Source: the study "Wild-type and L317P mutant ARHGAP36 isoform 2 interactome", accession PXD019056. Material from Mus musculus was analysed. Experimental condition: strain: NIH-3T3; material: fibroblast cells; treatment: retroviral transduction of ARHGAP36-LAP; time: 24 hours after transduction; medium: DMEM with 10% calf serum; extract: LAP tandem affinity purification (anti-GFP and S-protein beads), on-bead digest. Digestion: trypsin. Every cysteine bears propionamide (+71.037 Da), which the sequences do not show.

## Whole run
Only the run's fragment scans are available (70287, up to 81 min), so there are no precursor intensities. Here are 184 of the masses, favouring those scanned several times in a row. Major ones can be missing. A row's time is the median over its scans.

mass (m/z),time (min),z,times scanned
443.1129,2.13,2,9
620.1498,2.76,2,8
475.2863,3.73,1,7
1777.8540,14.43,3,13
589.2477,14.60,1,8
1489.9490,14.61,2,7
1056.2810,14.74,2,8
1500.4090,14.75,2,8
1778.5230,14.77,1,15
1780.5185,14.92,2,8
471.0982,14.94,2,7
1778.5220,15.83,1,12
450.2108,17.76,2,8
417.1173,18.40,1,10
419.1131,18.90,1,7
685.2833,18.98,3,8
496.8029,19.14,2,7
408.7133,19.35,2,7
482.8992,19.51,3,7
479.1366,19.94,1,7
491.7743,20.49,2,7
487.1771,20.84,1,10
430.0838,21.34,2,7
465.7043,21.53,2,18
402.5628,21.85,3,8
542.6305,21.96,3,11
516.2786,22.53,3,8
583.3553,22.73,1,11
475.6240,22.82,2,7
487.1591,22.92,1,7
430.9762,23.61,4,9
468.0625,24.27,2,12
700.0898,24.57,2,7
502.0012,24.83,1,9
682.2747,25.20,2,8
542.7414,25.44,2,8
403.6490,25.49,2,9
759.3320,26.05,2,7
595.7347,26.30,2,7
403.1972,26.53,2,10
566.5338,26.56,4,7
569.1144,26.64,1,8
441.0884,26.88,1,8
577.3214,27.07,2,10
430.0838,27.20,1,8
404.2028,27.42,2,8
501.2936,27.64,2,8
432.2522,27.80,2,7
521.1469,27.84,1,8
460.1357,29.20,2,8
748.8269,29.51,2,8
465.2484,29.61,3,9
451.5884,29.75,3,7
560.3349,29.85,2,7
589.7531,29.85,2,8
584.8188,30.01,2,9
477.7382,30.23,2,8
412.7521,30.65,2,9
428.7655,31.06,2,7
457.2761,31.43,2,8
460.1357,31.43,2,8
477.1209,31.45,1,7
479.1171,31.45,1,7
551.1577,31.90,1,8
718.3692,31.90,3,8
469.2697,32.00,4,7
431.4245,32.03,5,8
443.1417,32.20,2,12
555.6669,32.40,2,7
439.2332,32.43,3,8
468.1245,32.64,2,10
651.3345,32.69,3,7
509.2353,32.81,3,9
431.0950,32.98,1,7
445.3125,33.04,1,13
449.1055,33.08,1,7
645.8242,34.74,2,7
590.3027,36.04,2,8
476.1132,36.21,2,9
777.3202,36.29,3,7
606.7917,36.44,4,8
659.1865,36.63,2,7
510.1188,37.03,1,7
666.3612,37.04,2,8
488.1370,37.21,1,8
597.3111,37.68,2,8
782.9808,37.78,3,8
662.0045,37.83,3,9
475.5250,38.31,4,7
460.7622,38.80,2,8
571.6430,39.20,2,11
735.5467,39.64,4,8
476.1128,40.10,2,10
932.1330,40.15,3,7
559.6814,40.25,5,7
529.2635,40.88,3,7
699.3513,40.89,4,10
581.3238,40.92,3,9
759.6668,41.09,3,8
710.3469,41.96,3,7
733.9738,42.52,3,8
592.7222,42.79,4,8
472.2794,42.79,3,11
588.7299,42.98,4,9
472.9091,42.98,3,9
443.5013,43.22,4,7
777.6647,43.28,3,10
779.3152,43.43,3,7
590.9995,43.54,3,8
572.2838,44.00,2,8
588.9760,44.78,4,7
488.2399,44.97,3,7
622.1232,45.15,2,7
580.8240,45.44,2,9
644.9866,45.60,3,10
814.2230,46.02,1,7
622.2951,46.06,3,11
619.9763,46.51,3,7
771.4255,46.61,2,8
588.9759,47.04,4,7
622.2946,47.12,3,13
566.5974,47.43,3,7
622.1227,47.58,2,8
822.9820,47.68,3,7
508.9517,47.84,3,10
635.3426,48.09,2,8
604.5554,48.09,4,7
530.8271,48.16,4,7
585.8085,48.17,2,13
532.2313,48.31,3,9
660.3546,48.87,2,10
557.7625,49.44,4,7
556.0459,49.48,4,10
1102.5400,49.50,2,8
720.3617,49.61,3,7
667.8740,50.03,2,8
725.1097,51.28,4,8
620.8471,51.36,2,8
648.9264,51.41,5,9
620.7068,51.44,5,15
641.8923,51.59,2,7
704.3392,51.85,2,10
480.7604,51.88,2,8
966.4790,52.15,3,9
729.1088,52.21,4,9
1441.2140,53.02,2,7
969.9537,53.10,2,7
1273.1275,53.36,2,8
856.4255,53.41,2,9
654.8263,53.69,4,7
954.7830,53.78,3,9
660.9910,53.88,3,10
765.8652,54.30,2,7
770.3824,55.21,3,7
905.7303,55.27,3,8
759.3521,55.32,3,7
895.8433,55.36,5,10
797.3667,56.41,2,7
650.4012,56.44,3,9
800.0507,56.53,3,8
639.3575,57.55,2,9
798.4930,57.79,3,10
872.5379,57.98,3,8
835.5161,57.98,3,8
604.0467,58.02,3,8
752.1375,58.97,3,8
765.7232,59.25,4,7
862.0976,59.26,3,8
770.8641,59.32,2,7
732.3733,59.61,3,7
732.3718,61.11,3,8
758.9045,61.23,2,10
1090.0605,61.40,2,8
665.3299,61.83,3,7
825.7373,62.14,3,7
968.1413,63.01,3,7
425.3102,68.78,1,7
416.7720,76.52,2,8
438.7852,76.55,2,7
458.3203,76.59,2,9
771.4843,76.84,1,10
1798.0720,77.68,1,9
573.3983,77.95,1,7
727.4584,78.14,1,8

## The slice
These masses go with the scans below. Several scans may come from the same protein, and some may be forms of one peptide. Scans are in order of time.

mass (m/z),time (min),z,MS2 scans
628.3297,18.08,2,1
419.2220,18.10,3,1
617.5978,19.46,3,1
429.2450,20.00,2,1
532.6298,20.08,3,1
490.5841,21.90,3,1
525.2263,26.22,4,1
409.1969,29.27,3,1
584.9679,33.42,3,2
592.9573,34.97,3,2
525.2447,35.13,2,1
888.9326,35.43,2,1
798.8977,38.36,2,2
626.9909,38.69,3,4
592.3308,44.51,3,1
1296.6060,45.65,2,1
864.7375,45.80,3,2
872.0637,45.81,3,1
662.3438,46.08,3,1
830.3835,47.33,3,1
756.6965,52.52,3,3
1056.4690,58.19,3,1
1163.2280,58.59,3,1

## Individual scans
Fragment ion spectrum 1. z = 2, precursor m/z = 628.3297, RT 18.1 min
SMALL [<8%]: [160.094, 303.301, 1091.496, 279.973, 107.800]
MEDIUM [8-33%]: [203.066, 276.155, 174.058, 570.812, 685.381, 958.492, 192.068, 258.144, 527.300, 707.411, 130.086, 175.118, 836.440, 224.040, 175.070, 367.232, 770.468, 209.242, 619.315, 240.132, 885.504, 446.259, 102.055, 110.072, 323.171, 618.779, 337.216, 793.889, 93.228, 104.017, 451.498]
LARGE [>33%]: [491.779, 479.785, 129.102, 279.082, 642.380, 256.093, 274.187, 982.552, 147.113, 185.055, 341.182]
Suggested sequence: DSAPDKPVAVEK [secure, 99%]
Protein: Histone-lysine N-methyltransferase EHMT1 (Ehmt1, Q5DW34)
Annotation:
m/z 147.113: y1 +K
m/z 276.155: y2 +E
m/z 446.259: y4 +AV
m/z 642.380: y6 +PV
m/z 770.468: y7 +K
m/z 885.504: y8 +D
m/z 982.552: y9 +P
m/z 491.779: y9^2
m/z 527.300: y10^2 +A
m/z 570.812: y11^2 +S
m/z 203.066: b2 +DS
m/z 129.102: y1-H2O
m/z 130.086: y1-NH3
m/z 258.144: y2-H2O
m/z 185.055: b2-H2O
m/z 256.093: b3-H2O
m/z 175.070: a2
m/z 619.315: parent-H2O^2
m/z 341.182: internal PDK
m/z 367.232: internal PVAV
m/z 102.055: immonium E

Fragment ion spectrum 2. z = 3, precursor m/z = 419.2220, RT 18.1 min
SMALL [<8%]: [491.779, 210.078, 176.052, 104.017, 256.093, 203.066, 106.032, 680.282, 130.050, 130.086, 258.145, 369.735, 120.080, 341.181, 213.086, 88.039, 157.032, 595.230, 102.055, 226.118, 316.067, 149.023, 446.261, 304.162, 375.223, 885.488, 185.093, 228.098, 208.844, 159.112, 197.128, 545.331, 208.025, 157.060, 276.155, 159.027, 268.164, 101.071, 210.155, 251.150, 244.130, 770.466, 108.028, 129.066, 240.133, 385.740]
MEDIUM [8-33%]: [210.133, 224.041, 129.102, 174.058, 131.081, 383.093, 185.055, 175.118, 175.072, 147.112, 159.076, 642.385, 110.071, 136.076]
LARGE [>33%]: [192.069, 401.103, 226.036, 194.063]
Same neutral mass as scan 1, in a different charge state and at about the same time. The peaks in common include that scan's b2, y1, y2, y4, y6, y7, y8 and y9^2.
Suggested sequence: DSAPDKPVAVEK [secure, 99%]
Protein: Histone-lysine N-methyltransferase EHMT1 (Ehmt1, Q5DW34)
Annotation:
m/z 147.112: y1 +K
m/z 276.155: y2 +E
m/z 375.223: y3 +V
m/z 446.261: y4 +A
m/z 545.331: y5 +V
m/z 642.385: y6 +P
m/z 770.466: y7 +K
m/z 385.740: y7^2
m/z 885.488: y8 +D
m/z 491.779: y9^2 +P
m/z 203.066: b2 +DS
m/z 129.102: y1-H2O
m/z 130.086: y1-NH3
m/z 258.145: y2-H2O
m/z 185.055: b2-H2O
m/z 256.093: b3-H2O
m/z 88.039: a1
m/z 175.072: a2
m/z 102.055: immonium E

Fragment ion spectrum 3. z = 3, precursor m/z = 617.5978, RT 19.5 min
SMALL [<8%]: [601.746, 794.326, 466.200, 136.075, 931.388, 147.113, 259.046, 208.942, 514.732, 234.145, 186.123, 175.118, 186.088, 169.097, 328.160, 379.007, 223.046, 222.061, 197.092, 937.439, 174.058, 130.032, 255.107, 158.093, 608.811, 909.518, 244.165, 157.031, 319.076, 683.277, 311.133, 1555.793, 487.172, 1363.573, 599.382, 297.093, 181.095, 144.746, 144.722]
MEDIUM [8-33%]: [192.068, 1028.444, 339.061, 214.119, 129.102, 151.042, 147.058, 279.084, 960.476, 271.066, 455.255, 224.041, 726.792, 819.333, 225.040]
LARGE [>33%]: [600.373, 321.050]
Suggested sequence: VNNASYCPHCGEEASK [secure, 99%]
Protein: Histone-lysine N-methyltransferase EHMT1 (Ehmt1, Q5DW34)
Annotation:
m/z 147.113: y1 +K
m/z 234.145: y2 +S
m/z 794.326: y7
m/z 931.388: y8 +H
m/z 466.200: y8^2
m/z 1028.444: y9 +P
m/z 514.732: y9^2
m/z 601.746: y10^2 +C
m/z 683.277: y11^2 +Y
m/z 726.792: y12^2 +S
m/z 819.333: y14^2 +NA
m/z 214.119: b2 +VN
m/z 328.160: b3 +N
m/z 129.102: y1-H2O
m/z 197.092: b2-NH3
m/z 311.133: b3-NH3
m/z 186.123: a2
m/z 136.075: immonium Y

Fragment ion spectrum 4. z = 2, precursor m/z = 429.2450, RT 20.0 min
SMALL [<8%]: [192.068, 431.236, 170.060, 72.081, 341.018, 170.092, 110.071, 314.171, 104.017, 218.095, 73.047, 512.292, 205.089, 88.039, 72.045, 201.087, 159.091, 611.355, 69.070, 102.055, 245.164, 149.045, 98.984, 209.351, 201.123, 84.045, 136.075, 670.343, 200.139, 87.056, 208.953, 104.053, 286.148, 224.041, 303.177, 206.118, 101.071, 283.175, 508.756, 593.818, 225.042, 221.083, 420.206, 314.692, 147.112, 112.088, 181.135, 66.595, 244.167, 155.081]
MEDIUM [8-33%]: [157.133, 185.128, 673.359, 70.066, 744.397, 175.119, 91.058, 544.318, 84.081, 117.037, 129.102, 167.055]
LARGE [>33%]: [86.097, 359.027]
Suggested sequence: IAELQQR [secure, 99%]
Protein: Nuclear mitotic apparatus protein 1 (Numa1, E9Q7G0)
Annotation:
m/z 175.119: y1 +R
m/z 303.177: y2 +Q
m/z 431.236: y3 +Q
m/z 544.318: y4 +L
m/z 673.359: y5 +E
m/z 744.397: y6 +A
m/z 185.128: b2 +IA
m/z 314.171: b3 +E
m/z 286.148: y2-NH3
m/z 157.133: a2
m/z 201.087: internal AE
m/z 84.045: immonium E-H2O
m/z 86.097: immonium L/I
m/z 101.071: immonium Q
m/z 102.055: immonium E
m/z 112.088: immonium R-NH3

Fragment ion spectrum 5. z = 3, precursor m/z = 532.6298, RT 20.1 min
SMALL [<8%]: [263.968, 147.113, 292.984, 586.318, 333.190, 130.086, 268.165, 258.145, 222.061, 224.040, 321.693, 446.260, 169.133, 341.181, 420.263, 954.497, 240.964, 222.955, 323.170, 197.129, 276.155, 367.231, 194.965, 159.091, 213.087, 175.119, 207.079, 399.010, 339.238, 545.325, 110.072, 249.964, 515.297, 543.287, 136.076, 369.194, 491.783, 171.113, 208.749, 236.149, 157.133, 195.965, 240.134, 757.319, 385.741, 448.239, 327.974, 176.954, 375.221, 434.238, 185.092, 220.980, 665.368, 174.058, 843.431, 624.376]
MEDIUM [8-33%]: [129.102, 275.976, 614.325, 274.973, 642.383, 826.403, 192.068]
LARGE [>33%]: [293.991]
Relative to scan 1, the neutral mass is about 340.22 Da heavier. Recurring here: scan 1's y1, y2, y4, y6 and y9^2. Moved by the same mass: that scan's b2 to 543.287 (b5 here).
Suggested sequence: ALRDSAPDKPVAVEK [secure, 99%]
Protein: Histone-lysine N-methyltransferase EHMT1 (Ehmt1, Q5DW34)
Annotation:
m/z 147.113: y1 +K
m/z 276.155: y2 +E
m/z 375.221: y3 +V
m/z 446.260: y4 +A
m/z 545.325: y5 +V
m/z 642.383: y6 +P
m/z 321.693: y6^2
m/z 385.741: y7^2 +K
m/z 491.783: y9^2 +PD
m/z 543.287: b5
m/z 614.325: b6 +A
m/z 826.403: b8 +PD
m/z 954.497: b9 +K
m/z 129.102: y1-H2O
m/z 130.086: y1-NH3
m/z 258.145: y2-H2O
m/z 624.376: y6-H2O
m/z 157.133: a2
m/z 268.165: internal PVA
m/z 341.181: internal PDK
m/z 367.231: internal PVAV

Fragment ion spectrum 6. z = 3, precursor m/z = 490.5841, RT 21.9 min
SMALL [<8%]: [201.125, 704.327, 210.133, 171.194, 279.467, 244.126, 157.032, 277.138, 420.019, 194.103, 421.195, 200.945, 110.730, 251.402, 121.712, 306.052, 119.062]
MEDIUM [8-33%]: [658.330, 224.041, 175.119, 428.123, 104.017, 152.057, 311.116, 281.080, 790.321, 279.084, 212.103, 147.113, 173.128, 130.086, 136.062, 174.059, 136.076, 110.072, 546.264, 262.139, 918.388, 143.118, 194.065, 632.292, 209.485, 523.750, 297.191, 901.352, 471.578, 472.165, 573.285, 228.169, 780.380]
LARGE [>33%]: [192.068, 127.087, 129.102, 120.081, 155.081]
Suggested sequence: GPGLVKQEDFHDK [secure, 99%]
Protein: YLP motif-containing protein 1 (Ylpm1, D3YWX2)
Annotation:
m/z 147.113: y1 +K
m/z 262.139: y2 +D
m/z 546.264: y4 +FH
m/z 790.321: y6 +ED
m/z 918.388: y7 +Q
m/z 523.750: y8^2 +K
m/z 573.285: y9^2 +V
m/z 658.330: y11^2 +GL
m/z 471.578: y12^3 +P
m/z 155.081: b2 +GP
m/z 212.103: b3 +G
m/z 129.102: y1-H2O
m/z 130.086: y1-NH3
m/z 244.126: y2-H2O
m/z 901.352: y7-NH3
m/z 127.087: a2
m/z 110.072: immonium H
m/z 120.081: immonium F

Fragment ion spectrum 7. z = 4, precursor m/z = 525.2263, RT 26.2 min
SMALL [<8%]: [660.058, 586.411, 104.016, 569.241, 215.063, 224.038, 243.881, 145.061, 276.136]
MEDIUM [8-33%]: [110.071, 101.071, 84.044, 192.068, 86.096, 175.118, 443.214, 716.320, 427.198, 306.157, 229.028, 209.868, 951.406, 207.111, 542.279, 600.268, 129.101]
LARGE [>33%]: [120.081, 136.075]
Suggested sequence: YGDGGSSFQSTTGHCVHMR [probable, 90%]
Protein: Heterogeneous nuclear ribonucleoprotein H2 (Hnrnph2, P70333)
Annotation:
m/z 175.118: y1 +R
m/z 306.157: y2 +M
m/z 443.214: y3 +H
m/z 542.279: y4 +V
m/z 716.320: y5 +C
m/z 427.198: y6^2 +H
m/z 600.268: y10^2
m/z 569.241: y15^3
m/z 145.061: internal GS
m/z 84.044: immonium Q-NH3
m/z 101.071: immonium Q
m/z 110.071: immonium H
m/z 120.081: immonium F
m/z 136.075: immonium Y

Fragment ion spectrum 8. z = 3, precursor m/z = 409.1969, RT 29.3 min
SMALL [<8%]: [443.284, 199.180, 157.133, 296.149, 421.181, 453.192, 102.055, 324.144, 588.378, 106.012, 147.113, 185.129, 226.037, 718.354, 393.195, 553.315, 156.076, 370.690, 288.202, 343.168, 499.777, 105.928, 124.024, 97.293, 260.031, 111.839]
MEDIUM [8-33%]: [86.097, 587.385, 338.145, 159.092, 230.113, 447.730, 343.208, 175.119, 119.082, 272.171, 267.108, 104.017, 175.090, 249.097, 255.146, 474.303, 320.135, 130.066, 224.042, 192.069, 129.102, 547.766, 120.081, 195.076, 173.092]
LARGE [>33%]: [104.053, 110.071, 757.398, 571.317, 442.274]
Suggested sequence: MAEHWEVAPR [secure, 99%]
Protein: YLP motif-containing protein 1 (Ylpm1, D3YWX2)
Annotation:
m/z 175.119: y1 +R
m/z 272.171: y2 +P
m/z 343.208: y3 +A
m/z 442.274: y4 +V
m/z 571.317: y5 +E
m/z 757.398: y6 +W
m/z 447.730: y7^2 +H
m/z 547.766: y9^2 +AE
m/z 255.146: y2-NH3
m/z 553.315: y5-H2O
m/z 370.690: y6-NH3^2
m/z 175.090: a2
m/z 249.097: internal EH-H2O
m/z 267.108: internal EH
m/z 296.149: internal HW-CO
m/z 320.135: internal AEH-H2O
m/z 324.144: internal HW
m/z 338.145: internal AEH
m/z 102.055: immonium E
m/z 104.053: immonium M
m/z 110.071: immonium H
m/z 159.092: immonium W

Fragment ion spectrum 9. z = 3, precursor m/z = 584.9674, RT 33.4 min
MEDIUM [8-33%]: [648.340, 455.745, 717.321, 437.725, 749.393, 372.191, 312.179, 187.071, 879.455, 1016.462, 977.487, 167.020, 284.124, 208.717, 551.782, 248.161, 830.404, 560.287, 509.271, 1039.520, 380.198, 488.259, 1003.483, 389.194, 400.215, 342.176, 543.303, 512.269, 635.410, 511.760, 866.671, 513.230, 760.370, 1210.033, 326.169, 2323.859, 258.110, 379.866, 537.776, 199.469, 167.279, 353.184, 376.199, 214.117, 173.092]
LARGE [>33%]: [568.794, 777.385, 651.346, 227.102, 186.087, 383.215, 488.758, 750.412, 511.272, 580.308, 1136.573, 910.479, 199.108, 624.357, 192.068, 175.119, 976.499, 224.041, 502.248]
Suggested sequence: RKFSEEPEVAANFTK [secure, 99%]
Protein: Nucleolar protein 56 (Nop56, Q9D6Z1)
Annotation:
m/z 248.161: y2 +TK
m/z 509.271: y4 +NF
m/z 580.308: y5 +A
m/z 651.346: y6 +A
m/z 750.412: y7 +V
m/z 879.455: y8 +E
m/z 976.499: y9 +P
m/z 488.758: y9^2
m/z 648.340: b5
m/z 777.385: b6 +E
m/z 389.194: b6^2
m/z 437.725: b7^2 +P
m/z 1003.483: b8 +E
m/z 502.248: b8^2
m/z 551.782: b9^2 +V
m/z 760.370: b6-NH3
m/z 380.198: b6-H2O^2
m/z 749.393: a6
m/z 326.169: internal PEV
Probably mixed in: NAGEIGEMKDGVPEGTQLQAHR/4 at m/z 585.04, with y1 175.119, b2 186.087, y2 312.179, y3 383.215, y4 511.272, y5 624.357, y8 910.479, y9 1039.520, y10 1136.573

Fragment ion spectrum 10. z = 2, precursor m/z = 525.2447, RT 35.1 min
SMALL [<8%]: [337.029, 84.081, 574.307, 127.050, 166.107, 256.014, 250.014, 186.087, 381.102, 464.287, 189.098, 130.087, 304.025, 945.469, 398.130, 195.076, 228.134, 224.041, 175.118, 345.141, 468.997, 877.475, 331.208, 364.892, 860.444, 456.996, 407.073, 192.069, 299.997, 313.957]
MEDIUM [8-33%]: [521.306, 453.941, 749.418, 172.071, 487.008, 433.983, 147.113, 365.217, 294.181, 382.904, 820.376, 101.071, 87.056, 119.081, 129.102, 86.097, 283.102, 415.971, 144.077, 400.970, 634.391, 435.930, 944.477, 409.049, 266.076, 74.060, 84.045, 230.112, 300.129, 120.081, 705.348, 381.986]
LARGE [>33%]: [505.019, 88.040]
Suggested sequence: TQDMGWGVR [probable, 90%]
Protein: Histone-lysine N-methyltransferase EHMT1 (Ehmt1, Q5DW34)
Annotation:
m/z 175.118: y1 +R
m/z 331.208: y3 +GV
m/z 574.307: y5 +GW
m/z 705.348: y6 +M
m/z 820.376: y7 +D
m/z 230.112: b2 +TQ
m/z 345.141: b3 +D
m/z 74.060: a1
m/z 84.045: immonium Q-NH3
m/z 88.040: immonium D
m/z 101.071: immonium Q
Probably mixed in: NGQDLGVAFK/2 at m/z 524.77, with y1 147.113, b2 172.071, y2 294.181, b3 300.129, y3 365.217, y4 464.287, y5 521.306, y6 634.391, y7 749.418, y8 877.475

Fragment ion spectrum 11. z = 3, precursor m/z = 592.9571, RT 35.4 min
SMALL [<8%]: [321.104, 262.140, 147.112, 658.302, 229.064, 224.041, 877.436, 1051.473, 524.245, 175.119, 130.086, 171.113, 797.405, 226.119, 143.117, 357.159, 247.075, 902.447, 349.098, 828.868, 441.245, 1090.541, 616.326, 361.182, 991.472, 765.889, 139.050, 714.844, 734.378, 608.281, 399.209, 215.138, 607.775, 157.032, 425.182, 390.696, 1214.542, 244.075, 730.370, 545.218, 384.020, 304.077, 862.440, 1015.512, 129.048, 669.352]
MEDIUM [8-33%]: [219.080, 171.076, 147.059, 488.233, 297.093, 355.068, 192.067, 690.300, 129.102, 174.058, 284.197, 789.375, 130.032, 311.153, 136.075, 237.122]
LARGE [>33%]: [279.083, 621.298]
Suggested sequence: DMPTNKVEQIPYGER [secure, 99%]
Protein: YLP motif-containing protein 1 (Ylpm1, D3YWX2)
Annotation:
m/z 175.119: y1 +R
m/z 361.182: y3 +GE
m/z 524.245: y4 +Y
m/z 621.298: y5 +P
m/z 311.153: y5^2
m/z 734.378: y6 +I
m/z 862.440: y7 +Q
m/z 1090.541: y9 +VE
m/z 247.075: b2 +DM
m/z 229.064: b2-H2O
m/z 219.080: a2
m/z 441.245: internal PTNK
m/z 669.352: internal PTNKVE
m/z 136.075: immonium Y

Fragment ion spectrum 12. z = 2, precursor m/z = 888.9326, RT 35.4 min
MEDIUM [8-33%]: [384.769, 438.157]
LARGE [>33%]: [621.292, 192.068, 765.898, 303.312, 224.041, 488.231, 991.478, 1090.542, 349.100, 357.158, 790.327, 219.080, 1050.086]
Suggested sequence: DMPTNKVEQIPYGER [probable, 90%]
Protein: YLP motif-containing protein 1 (Ylpm1, D3YWX2)
Annotation:
m/z 621.292: y5
m/z 991.478: y8 +EQI
m/z 1090.542: y9 +V
m/z 765.898: y13^2
m/z 219.080: a2

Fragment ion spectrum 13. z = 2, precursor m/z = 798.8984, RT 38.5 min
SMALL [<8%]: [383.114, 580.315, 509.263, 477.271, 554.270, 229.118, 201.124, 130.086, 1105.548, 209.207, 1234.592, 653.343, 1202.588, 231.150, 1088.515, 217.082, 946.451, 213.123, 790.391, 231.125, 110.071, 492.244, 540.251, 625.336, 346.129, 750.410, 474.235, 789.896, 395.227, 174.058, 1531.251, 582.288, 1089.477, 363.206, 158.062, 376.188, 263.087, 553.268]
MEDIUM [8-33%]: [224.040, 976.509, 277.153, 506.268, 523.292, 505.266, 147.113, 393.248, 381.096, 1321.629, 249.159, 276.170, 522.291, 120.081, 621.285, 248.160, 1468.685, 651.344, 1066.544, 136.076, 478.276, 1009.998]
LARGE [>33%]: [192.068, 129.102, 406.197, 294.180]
Relative to scan 9, this peptide measures about 156.10 Da lighter. The peaks in common include that scan's y2, y4, y5, y6, y7 and y9. Shifted by that mass: that scan's b5 to 492.244 (b4 here), b6 to 621.285 (b5 here).
Suggested sequence: KFSEEPEVAANFTK [secure, 99%]
Protein: Nucleolar protein 56 (Nop56, Q9D6Z1)
Annotation:
m/z 147.113: y1 +K
m/z 248.160: y2 +T
m/z 395.227: y3 +F
m/z 509.263: y4 +N
m/z 580.315: y5 +A
m/z 651.344: y6 +A
m/z 750.410: y7 +V
m/z 976.509: y9 +PE
m/z 1105.548: y10 +E
m/z 1234.592: y11 +E
m/z 1321.629: y12 +S
m/z 1468.685: y13 +F
m/z 276.170: b2 +KF
m/z 363.206: b3 +S
m/z 492.244: b4 +E
m/z 621.285: b5 +E
m/z 946.451: b8 +PEV
m/z 1088.515: b10 +AA
m/z 129.102: y1-H2O
m/z 130.086: y1-NH3
m/z 474.235: b4-H2O
m/z 789.896: parent-H2O^2
m/z 790.391: parent-NH3^2
m/z 582.288: internal PEVAAN
m/z 120.081: immonium F

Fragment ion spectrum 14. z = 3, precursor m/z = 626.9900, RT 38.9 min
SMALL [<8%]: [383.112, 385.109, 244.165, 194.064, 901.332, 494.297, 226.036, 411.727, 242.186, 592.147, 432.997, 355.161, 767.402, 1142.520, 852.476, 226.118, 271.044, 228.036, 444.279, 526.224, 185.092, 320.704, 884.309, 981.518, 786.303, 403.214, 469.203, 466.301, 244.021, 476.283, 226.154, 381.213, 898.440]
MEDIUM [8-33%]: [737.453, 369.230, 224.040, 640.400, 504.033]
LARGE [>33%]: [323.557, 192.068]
Suggested sequence: LKPQENGMEDPPVSLPK [secure, 99%]
Protein: Nucleolar protein 56 (Nop56, Q9D6Z1)
Annotation:
m/z 244.165: y2 +PK
m/z 444.279: y4 +SL
m/z 640.400: y6 +PV
m/z 320.704: y6^2
m/z 737.453: y7 +P
m/z 369.230: y7^2
m/z 852.476: y8 +D
m/z 981.518: y9 +E
m/z 242.186: b2 +LK
m/z 767.402: b7
m/z 898.440: b8 +M
m/z 1142.520: b10 +ED
m/z 226.154: y2-H2O
m/z 355.161: internal PQE
m/z 381.213: internal PPVS
m/z 469.203: internal PQEN
m/z 494.297: internal PPVSL
m/z 526.224: internal PQENG

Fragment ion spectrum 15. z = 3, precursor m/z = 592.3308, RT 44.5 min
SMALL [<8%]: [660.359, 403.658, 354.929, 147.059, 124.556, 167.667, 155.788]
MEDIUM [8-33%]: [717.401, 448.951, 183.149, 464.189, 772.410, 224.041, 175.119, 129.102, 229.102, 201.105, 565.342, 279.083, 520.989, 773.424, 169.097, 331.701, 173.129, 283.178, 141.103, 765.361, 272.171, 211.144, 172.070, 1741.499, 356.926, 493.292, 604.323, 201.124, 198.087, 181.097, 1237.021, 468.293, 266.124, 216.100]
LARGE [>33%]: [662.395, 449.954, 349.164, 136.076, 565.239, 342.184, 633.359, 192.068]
Suggested sequence: MPLPAPALGHQPPPVPR [secure, 99%]
Protein: YLP motif-containing protein 1 (Ylpm1, D3YWX2)
Annotation:
m/z 175.119: y1 +R
m/z 272.171: y2 +P
m/z 468.293: y4 +PV
m/z 565.342: y5 +P
m/z 283.178: y5^2
m/z 662.395: y6 +P
m/z 331.701: y6^2
m/z 633.359: y12^2
m/z 717.401: y14^2 +PA
m/z 229.102: b2 +MP
m/z 342.184: b3 +L
m/z 660.359: b7-H2O
m/z 773.424: b8-H2O
m/z 201.105: a2
m/z 604.323: internal PALGHQ

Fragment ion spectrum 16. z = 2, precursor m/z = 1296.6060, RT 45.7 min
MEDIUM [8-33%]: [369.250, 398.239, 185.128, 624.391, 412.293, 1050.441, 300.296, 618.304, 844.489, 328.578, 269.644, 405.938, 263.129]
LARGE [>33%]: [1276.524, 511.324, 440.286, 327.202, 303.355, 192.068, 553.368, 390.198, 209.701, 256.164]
Suggested sequence: LAALALASSENSSTPEECEEVNEK [probable, 90%]
Protein: Nucleolar protein 56 (Nop56, Q9D6Z1)
Annotation:
m/z 390.198: y3 +NEK
m/z 618.304: y5 +EV
m/z 1050.441: y8 +ECE
m/z 1276.524: y10 +PE
m/z 185.128: b2 +LA
m/z 256.164: b3 +A
m/z 369.250: b4 +L
m/z 440.286: b5 +A
m/z 553.368: b6 +L
m/z 327.202: internal AALA

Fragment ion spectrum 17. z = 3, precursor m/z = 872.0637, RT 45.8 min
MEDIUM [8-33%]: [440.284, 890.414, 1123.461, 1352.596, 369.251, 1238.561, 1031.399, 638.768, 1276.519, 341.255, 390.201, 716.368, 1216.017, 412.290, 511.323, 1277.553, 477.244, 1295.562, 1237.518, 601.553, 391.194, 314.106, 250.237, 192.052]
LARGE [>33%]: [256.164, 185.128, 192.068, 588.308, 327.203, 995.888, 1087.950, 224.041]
Suggested sequence: LAALALASSENSSTPEECEEVNEK plus a sodium ion in place of a proton (+21.982 Da), site not determined [uncertain, 40%]
Protein: Nucleolar protein 56 (Nop56, Q9D6Z1), if the peptide is right
Annotation:
m/z 390.201: y3 +NEK
m/z 1276.519: y10
m/z 638.768: y10^2
m/z 995.888: y17^2
m/z 1031.399: y18^2 +A
m/z 1087.950: y19^2 +L
m/z 1123.461: y20^2 +A
m/z 185.128: b2 +LA
m/z 256.164: b3 +A
m/z 369.251: b4 +L
m/z 440.284: b5 +A
m/z 341.255: a4
m/z 412.290: a5
m/z 327.203: internal AALA

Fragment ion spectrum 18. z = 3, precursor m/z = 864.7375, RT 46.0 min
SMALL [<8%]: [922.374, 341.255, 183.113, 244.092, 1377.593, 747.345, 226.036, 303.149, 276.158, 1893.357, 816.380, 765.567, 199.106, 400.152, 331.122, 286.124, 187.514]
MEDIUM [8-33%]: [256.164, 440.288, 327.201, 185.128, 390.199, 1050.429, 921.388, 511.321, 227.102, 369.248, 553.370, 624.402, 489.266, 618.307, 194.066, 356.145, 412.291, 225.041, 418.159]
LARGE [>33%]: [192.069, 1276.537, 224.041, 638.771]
The same neutral mass as scan 16, at another charge and at about the same time. Shared peaks include that scan's b3, b4, b5, b6, y3, y5, y8 and y10.
Suggested sequence: LAALALASSENSSTPEECEEVNEK [secure, 99%]
Protein: Nucleolar protein 56 (Nop56, Q9D6Z1)
Annotation:
m/z 276.158: y2 +EK
m/z 390.199: y3 +N
m/z 489.266: y4 +V
m/z 618.307: y5 +E
m/z 747.345: y6 +E
m/z 921.388: y7 +C
m/z 1050.429: y8 +E
m/z 1276.537: y10 +PE
m/z 638.771: y10^2
m/z 1377.593: y11 +T
m/z 185.128: b2 +LA
m/z 256.164: b3 +A
m/z 369.248: b4 +L
m/z 440.288: b5 +A
m/z 553.370: b6 +L
m/z 624.402: b7 +A
m/z 341.255: a4
m/z 412.291: a5
m/z 199.106: internal TP
m/z 227.102: internal PE
m/z 244.092: internal EN
m/z 327.201: internal AALA
m/z 331.122: internal SEN
m/z 356.145: internal PEE
m/z 418.159: internal SSEN

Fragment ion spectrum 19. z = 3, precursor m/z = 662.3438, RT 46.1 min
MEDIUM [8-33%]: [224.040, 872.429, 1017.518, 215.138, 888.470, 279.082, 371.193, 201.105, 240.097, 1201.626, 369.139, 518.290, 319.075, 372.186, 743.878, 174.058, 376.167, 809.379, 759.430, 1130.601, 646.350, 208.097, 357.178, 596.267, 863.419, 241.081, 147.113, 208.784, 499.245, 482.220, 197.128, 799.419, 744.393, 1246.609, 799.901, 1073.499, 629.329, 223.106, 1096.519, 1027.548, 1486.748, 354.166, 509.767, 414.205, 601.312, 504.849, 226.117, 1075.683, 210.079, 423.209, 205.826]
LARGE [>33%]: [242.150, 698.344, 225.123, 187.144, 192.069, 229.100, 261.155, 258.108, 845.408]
Suggested sequence: LQEQLQDLEELQKENK [secure, 99%]
Protein: Nuclear mitotic apparatus protein 1 (Numa1, E9Q7G0)
Annotation:
m/z 147.113: y1 +K
m/z 261.155: y2 +N
m/z 518.290: y4 +KE
m/z 646.350: y5 +Q
m/z 759.430: y6 +L
m/z 888.470: y7 +E
m/z 1017.518: y8 +E
m/z 1130.601: y9 +L
m/z 1486.748: y12 +LQD
m/z 743.878: y12^2
m/z 872.429: y14^2 +EQ
m/z 242.150: b2 +LQ
m/z 371.193: b3 +E
m/z 499.245: b4 +Q
m/z 372.186: y3-H2O
m/z 629.329: y5-NH3
m/z 799.419: y13-NH3^2
m/z 863.419: y14-H2O^2
m/z 225.123: b2-NH3
m/z 354.166: b3-NH3
m/z 482.220: b4-NH3

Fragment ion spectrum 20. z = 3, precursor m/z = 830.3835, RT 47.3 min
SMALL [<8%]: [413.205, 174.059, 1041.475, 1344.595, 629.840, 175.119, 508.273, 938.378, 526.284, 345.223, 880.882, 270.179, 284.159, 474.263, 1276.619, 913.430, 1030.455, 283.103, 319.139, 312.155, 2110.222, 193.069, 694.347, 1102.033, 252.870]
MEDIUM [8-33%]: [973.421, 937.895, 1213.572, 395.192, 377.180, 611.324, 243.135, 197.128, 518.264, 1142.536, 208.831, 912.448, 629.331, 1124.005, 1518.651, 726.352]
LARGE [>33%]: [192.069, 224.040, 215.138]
Suggested sequence: EISTLANNQCMATESVDHELGR [secure, 99%]
Protein: Histone-lysine N-methyltransferase EHMT1 (Ehmt1, Q5DW34)
Annotation:
m/z 175.119: y1 +R
m/z 345.223: y3 +LG
m/z 474.263: y4 +E
m/z 611.324: y5 +H
m/z 726.352: y6 +D
m/z 912.448: y8 +SV
m/z 1041.475: y9 +E
m/z 1142.536: y10 +T
m/z 1213.572: y11 +A
m/z 1344.595: y12 +M
m/z 1518.651: y13 +C
m/z 880.882: y15^2 +NQ
m/z 937.895: y16^2 +N
m/z 973.421: y17^2 +A
m/z 1124.005: y20^2 +STL
m/z 243.135: b2 +EI
m/z 312.155: b3-H2O
m/z 413.205: b4-H2O
m/z 526.284: b5-H2O
m/z 215.138: a2

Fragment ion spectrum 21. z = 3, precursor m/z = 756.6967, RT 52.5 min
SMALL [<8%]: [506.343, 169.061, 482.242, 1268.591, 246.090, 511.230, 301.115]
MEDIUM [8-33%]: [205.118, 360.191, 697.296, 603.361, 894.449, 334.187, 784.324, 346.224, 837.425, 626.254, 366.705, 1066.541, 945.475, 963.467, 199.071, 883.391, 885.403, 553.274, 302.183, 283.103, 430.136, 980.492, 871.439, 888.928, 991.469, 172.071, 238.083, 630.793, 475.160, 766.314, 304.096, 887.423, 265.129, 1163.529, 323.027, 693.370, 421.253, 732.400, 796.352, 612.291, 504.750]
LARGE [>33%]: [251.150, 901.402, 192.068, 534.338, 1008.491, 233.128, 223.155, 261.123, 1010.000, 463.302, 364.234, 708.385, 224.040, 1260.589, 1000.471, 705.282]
Suggested sequence: HIIVACEGNPYVPEHFDASV [favoured, 75%]
Annotation:
m/z 205.118: y2 +SV
m/z 901.402: y8
m/z 1000.471: y9 +V
m/z 1163.529: y10 +Y
m/z 1260.589: y11 +P
m/z 630.793: y11^2
m/z 251.150: b2 +HI
m/z 364.234: b3 +I
m/z 463.302: b4 +V
m/z 534.338: b5 +A
m/z 708.385: b6 +C
m/z 837.425: b7 +E
m/z 894.449: b8 +G
m/z 1008.491: b9 +N
m/z 504.750: b9^2
m/z 553.274: b10^2 +P
m/z 883.391: y8-H2O
m/z 346.224: b3-H2O
m/z 991.469: b9-NH3
m/z 223.155: a2
m/z 506.343: a5
m/z 980.492: a9
m/z 172.071: internal GN
m/z 233.128: internal PY-CO
m/z 246.090: internal AC
m/z 261.123: internal PY
m/z 283.103: internal EGN-H2O
m/z 301.115: internal EGN
m/z 304.096: internal CE
m/z 360.191: internal PYV
m/z 475.160: internal CEGN
m/z 511.230: internal PEHF
m/z 626.254: internal PEHFD
m/z 697.296: internal PEHFDA

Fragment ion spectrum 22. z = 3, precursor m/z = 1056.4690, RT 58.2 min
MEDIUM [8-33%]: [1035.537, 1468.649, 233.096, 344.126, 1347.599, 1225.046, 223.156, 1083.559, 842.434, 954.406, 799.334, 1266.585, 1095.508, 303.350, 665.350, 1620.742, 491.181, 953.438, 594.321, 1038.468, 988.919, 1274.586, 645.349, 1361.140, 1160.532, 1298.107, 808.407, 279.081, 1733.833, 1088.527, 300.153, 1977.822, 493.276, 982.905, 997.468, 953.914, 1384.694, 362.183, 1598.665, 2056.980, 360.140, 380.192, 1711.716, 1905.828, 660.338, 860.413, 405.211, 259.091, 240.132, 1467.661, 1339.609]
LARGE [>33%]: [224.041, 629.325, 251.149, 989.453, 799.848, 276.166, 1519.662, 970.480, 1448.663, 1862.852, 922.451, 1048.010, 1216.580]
Suggested sequence: MTEEEVEMLVAGHEDSNGCINYEELVR [probable, 90%]
Protein: a variant or close relative of Myosin light polypeptide 6 (Myl6, Q60605)
Annotation:
m/z 645.349: y5
m/z 808.407: y6 +Y
m/z 922.451: y7 +N
m/z 1035.537: y8 +I
m/z 1266.585: y10 +GC
m/z 1467.661: y12 +SN
m/z 1711.716: y14 +ED
m/z 1905.828: y16 +GH
m/z 953.438: y16^2
m/z 988.919: y17^2 +A
m/z 1038.468: y18^2 +V
m/z 1160.532: y20^2 +ML
m/z 1225.046: y21^2 +E
m/z 1274.586: y22^2 +V
m/z 233.096: b2 +MT
m/z 491.181: b4 +EE
m/z 344.126: b3-H2O

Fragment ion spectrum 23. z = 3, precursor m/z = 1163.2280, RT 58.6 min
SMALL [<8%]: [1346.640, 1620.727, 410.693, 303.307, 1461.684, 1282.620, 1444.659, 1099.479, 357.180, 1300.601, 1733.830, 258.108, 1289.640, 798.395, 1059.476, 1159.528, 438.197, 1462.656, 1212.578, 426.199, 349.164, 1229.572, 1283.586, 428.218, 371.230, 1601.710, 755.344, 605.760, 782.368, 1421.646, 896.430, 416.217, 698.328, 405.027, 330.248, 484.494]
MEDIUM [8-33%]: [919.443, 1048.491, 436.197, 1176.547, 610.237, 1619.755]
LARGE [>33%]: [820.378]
Suggested sequence: GILSSQTENEGLASGPDVLGTDGLQEVPLCSCR [probable, 90%]
Protein: Histone-lysine N-methyltransferase EHMT1 (Ehmt1, Q5DW34)
Annotation:
m/z 349.164: y2 +CR
m/z 436.197: y3 +S
m/z 610.237: y4 +C
m/z 820.378: y6 +PL
m/z 410.693: y6^2
m/z 919.443: y7 +V
m/z 1048.491: y8 +E
m/z 1176.547: y9 +Q
m/z 1289.640: y10 +L
m/z 1346.640: y11 +G
m/z 1461.684: y12 +D
m/z 1619.755: y14 +GT
m/z 371.230: b4
m/z 1059.476: b10
m/z 1159.528: y9-NH3
m/z 1444.659: y12-NH3
m/z 1601.710: y14-H2O
m/z 798.395: b8-H2O
m/z 1099.479: b11-NH3
m/z 1212.578: b12-NH3
m/z 1282.620: b13-H2O
m/z 1283.586: b13-NH3
m/z 258.108: internal QE
m/z 416.217: internal LSSQ

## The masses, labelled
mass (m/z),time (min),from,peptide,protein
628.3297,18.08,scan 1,DSAPDKPVAVEK,Ehmt1
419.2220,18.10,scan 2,DSAPDKPVAVEK,Ehmt1
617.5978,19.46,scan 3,VNNASYCPHCGEEASK,Ehmt1
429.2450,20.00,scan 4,IAELQQR,Numa1
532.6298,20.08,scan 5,ALRDSAPDKPVAVEK,Ehmt1
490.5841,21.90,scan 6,GPGLVKQEDFHDK,Ylpm1
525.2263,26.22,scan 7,YGDGGSSFQSTTGHCVHMR,Hnrnph2
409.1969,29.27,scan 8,MAEHWEVAPR,Ylpm1
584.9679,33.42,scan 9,RKFSEEPEVAANFTK,Nop56
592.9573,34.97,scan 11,DMPTNKVEQIPYGER,Ylpm1
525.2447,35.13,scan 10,TQDMGWGVR,Ehmt1
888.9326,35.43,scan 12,DMPTNKVEQIPYGER,Ylpm1
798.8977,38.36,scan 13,KFSEEPEVAANFTK,Nop56
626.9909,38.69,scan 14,LKPQENGMEDPPVSLPK,Nop56
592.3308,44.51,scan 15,MPLPAPALGHQPPPVPR,Ylpm1
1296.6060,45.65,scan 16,LAALALASSENSSTPEECEEVNEK,Nop56
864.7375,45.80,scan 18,LAALALASSENSSTPEECEEVNEK,Nop56
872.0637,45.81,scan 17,"LAALALASSENSSTPEECEEVNEK plus a sodium ion in place of a proton (+21.982 Da), site not determined (only a guess)","Nop56, if the peptide is right"
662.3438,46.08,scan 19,LQEQLQDLEELQKENK,Numa1
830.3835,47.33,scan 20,EISTLANNQCMATESVDHELGR,Ehmt1
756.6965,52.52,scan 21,HIIVACEGNPYVPEHFDASV (uncertain),-
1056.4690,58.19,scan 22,MTEEEVEMLVAGHEDSNGCINYEELVR,a variant or close relative of Myl6
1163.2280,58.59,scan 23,GILSSQTENEGLASGPDVLGTDGLQEVPLCSCR,Ehmt1

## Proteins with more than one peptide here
- Scans 1, 2, 3, 5, 10, 20 and 23: 6 peptides of Histone-lysine N-methyltransferase EHMT1 (Ehmt1, Q5DW34). These scans cover residues 491-523, 531-552, 621-636, 992-1006 and 1131-1139 of its 1296 residues.
- Scans 4 and 19: 2 peptides of Nuclear mitotic apparatus protein 1 (Numa1, E9Q7G0). These scans cover residues 1613-1628 and 1902-1908 of its 2094 residues.
- Scans 6, 8, 11, 12 and 15: 4 peptides of YLP motif-containing protein 1 (Ylpm1, D3YWX2). These scans cover residues 1044-1056, 1642-1656, 1786-1802 and 1976-1985 of its 2139 residues.
- Scans 9, 13, 14, 16 and 18: 4 peptides of Nucleolar protein 56 (Nop56, Q9D6Z1). These scans cover residues 454-477, 484-500 and 551-565 of its 580 residues. Scan 17 may belong here too.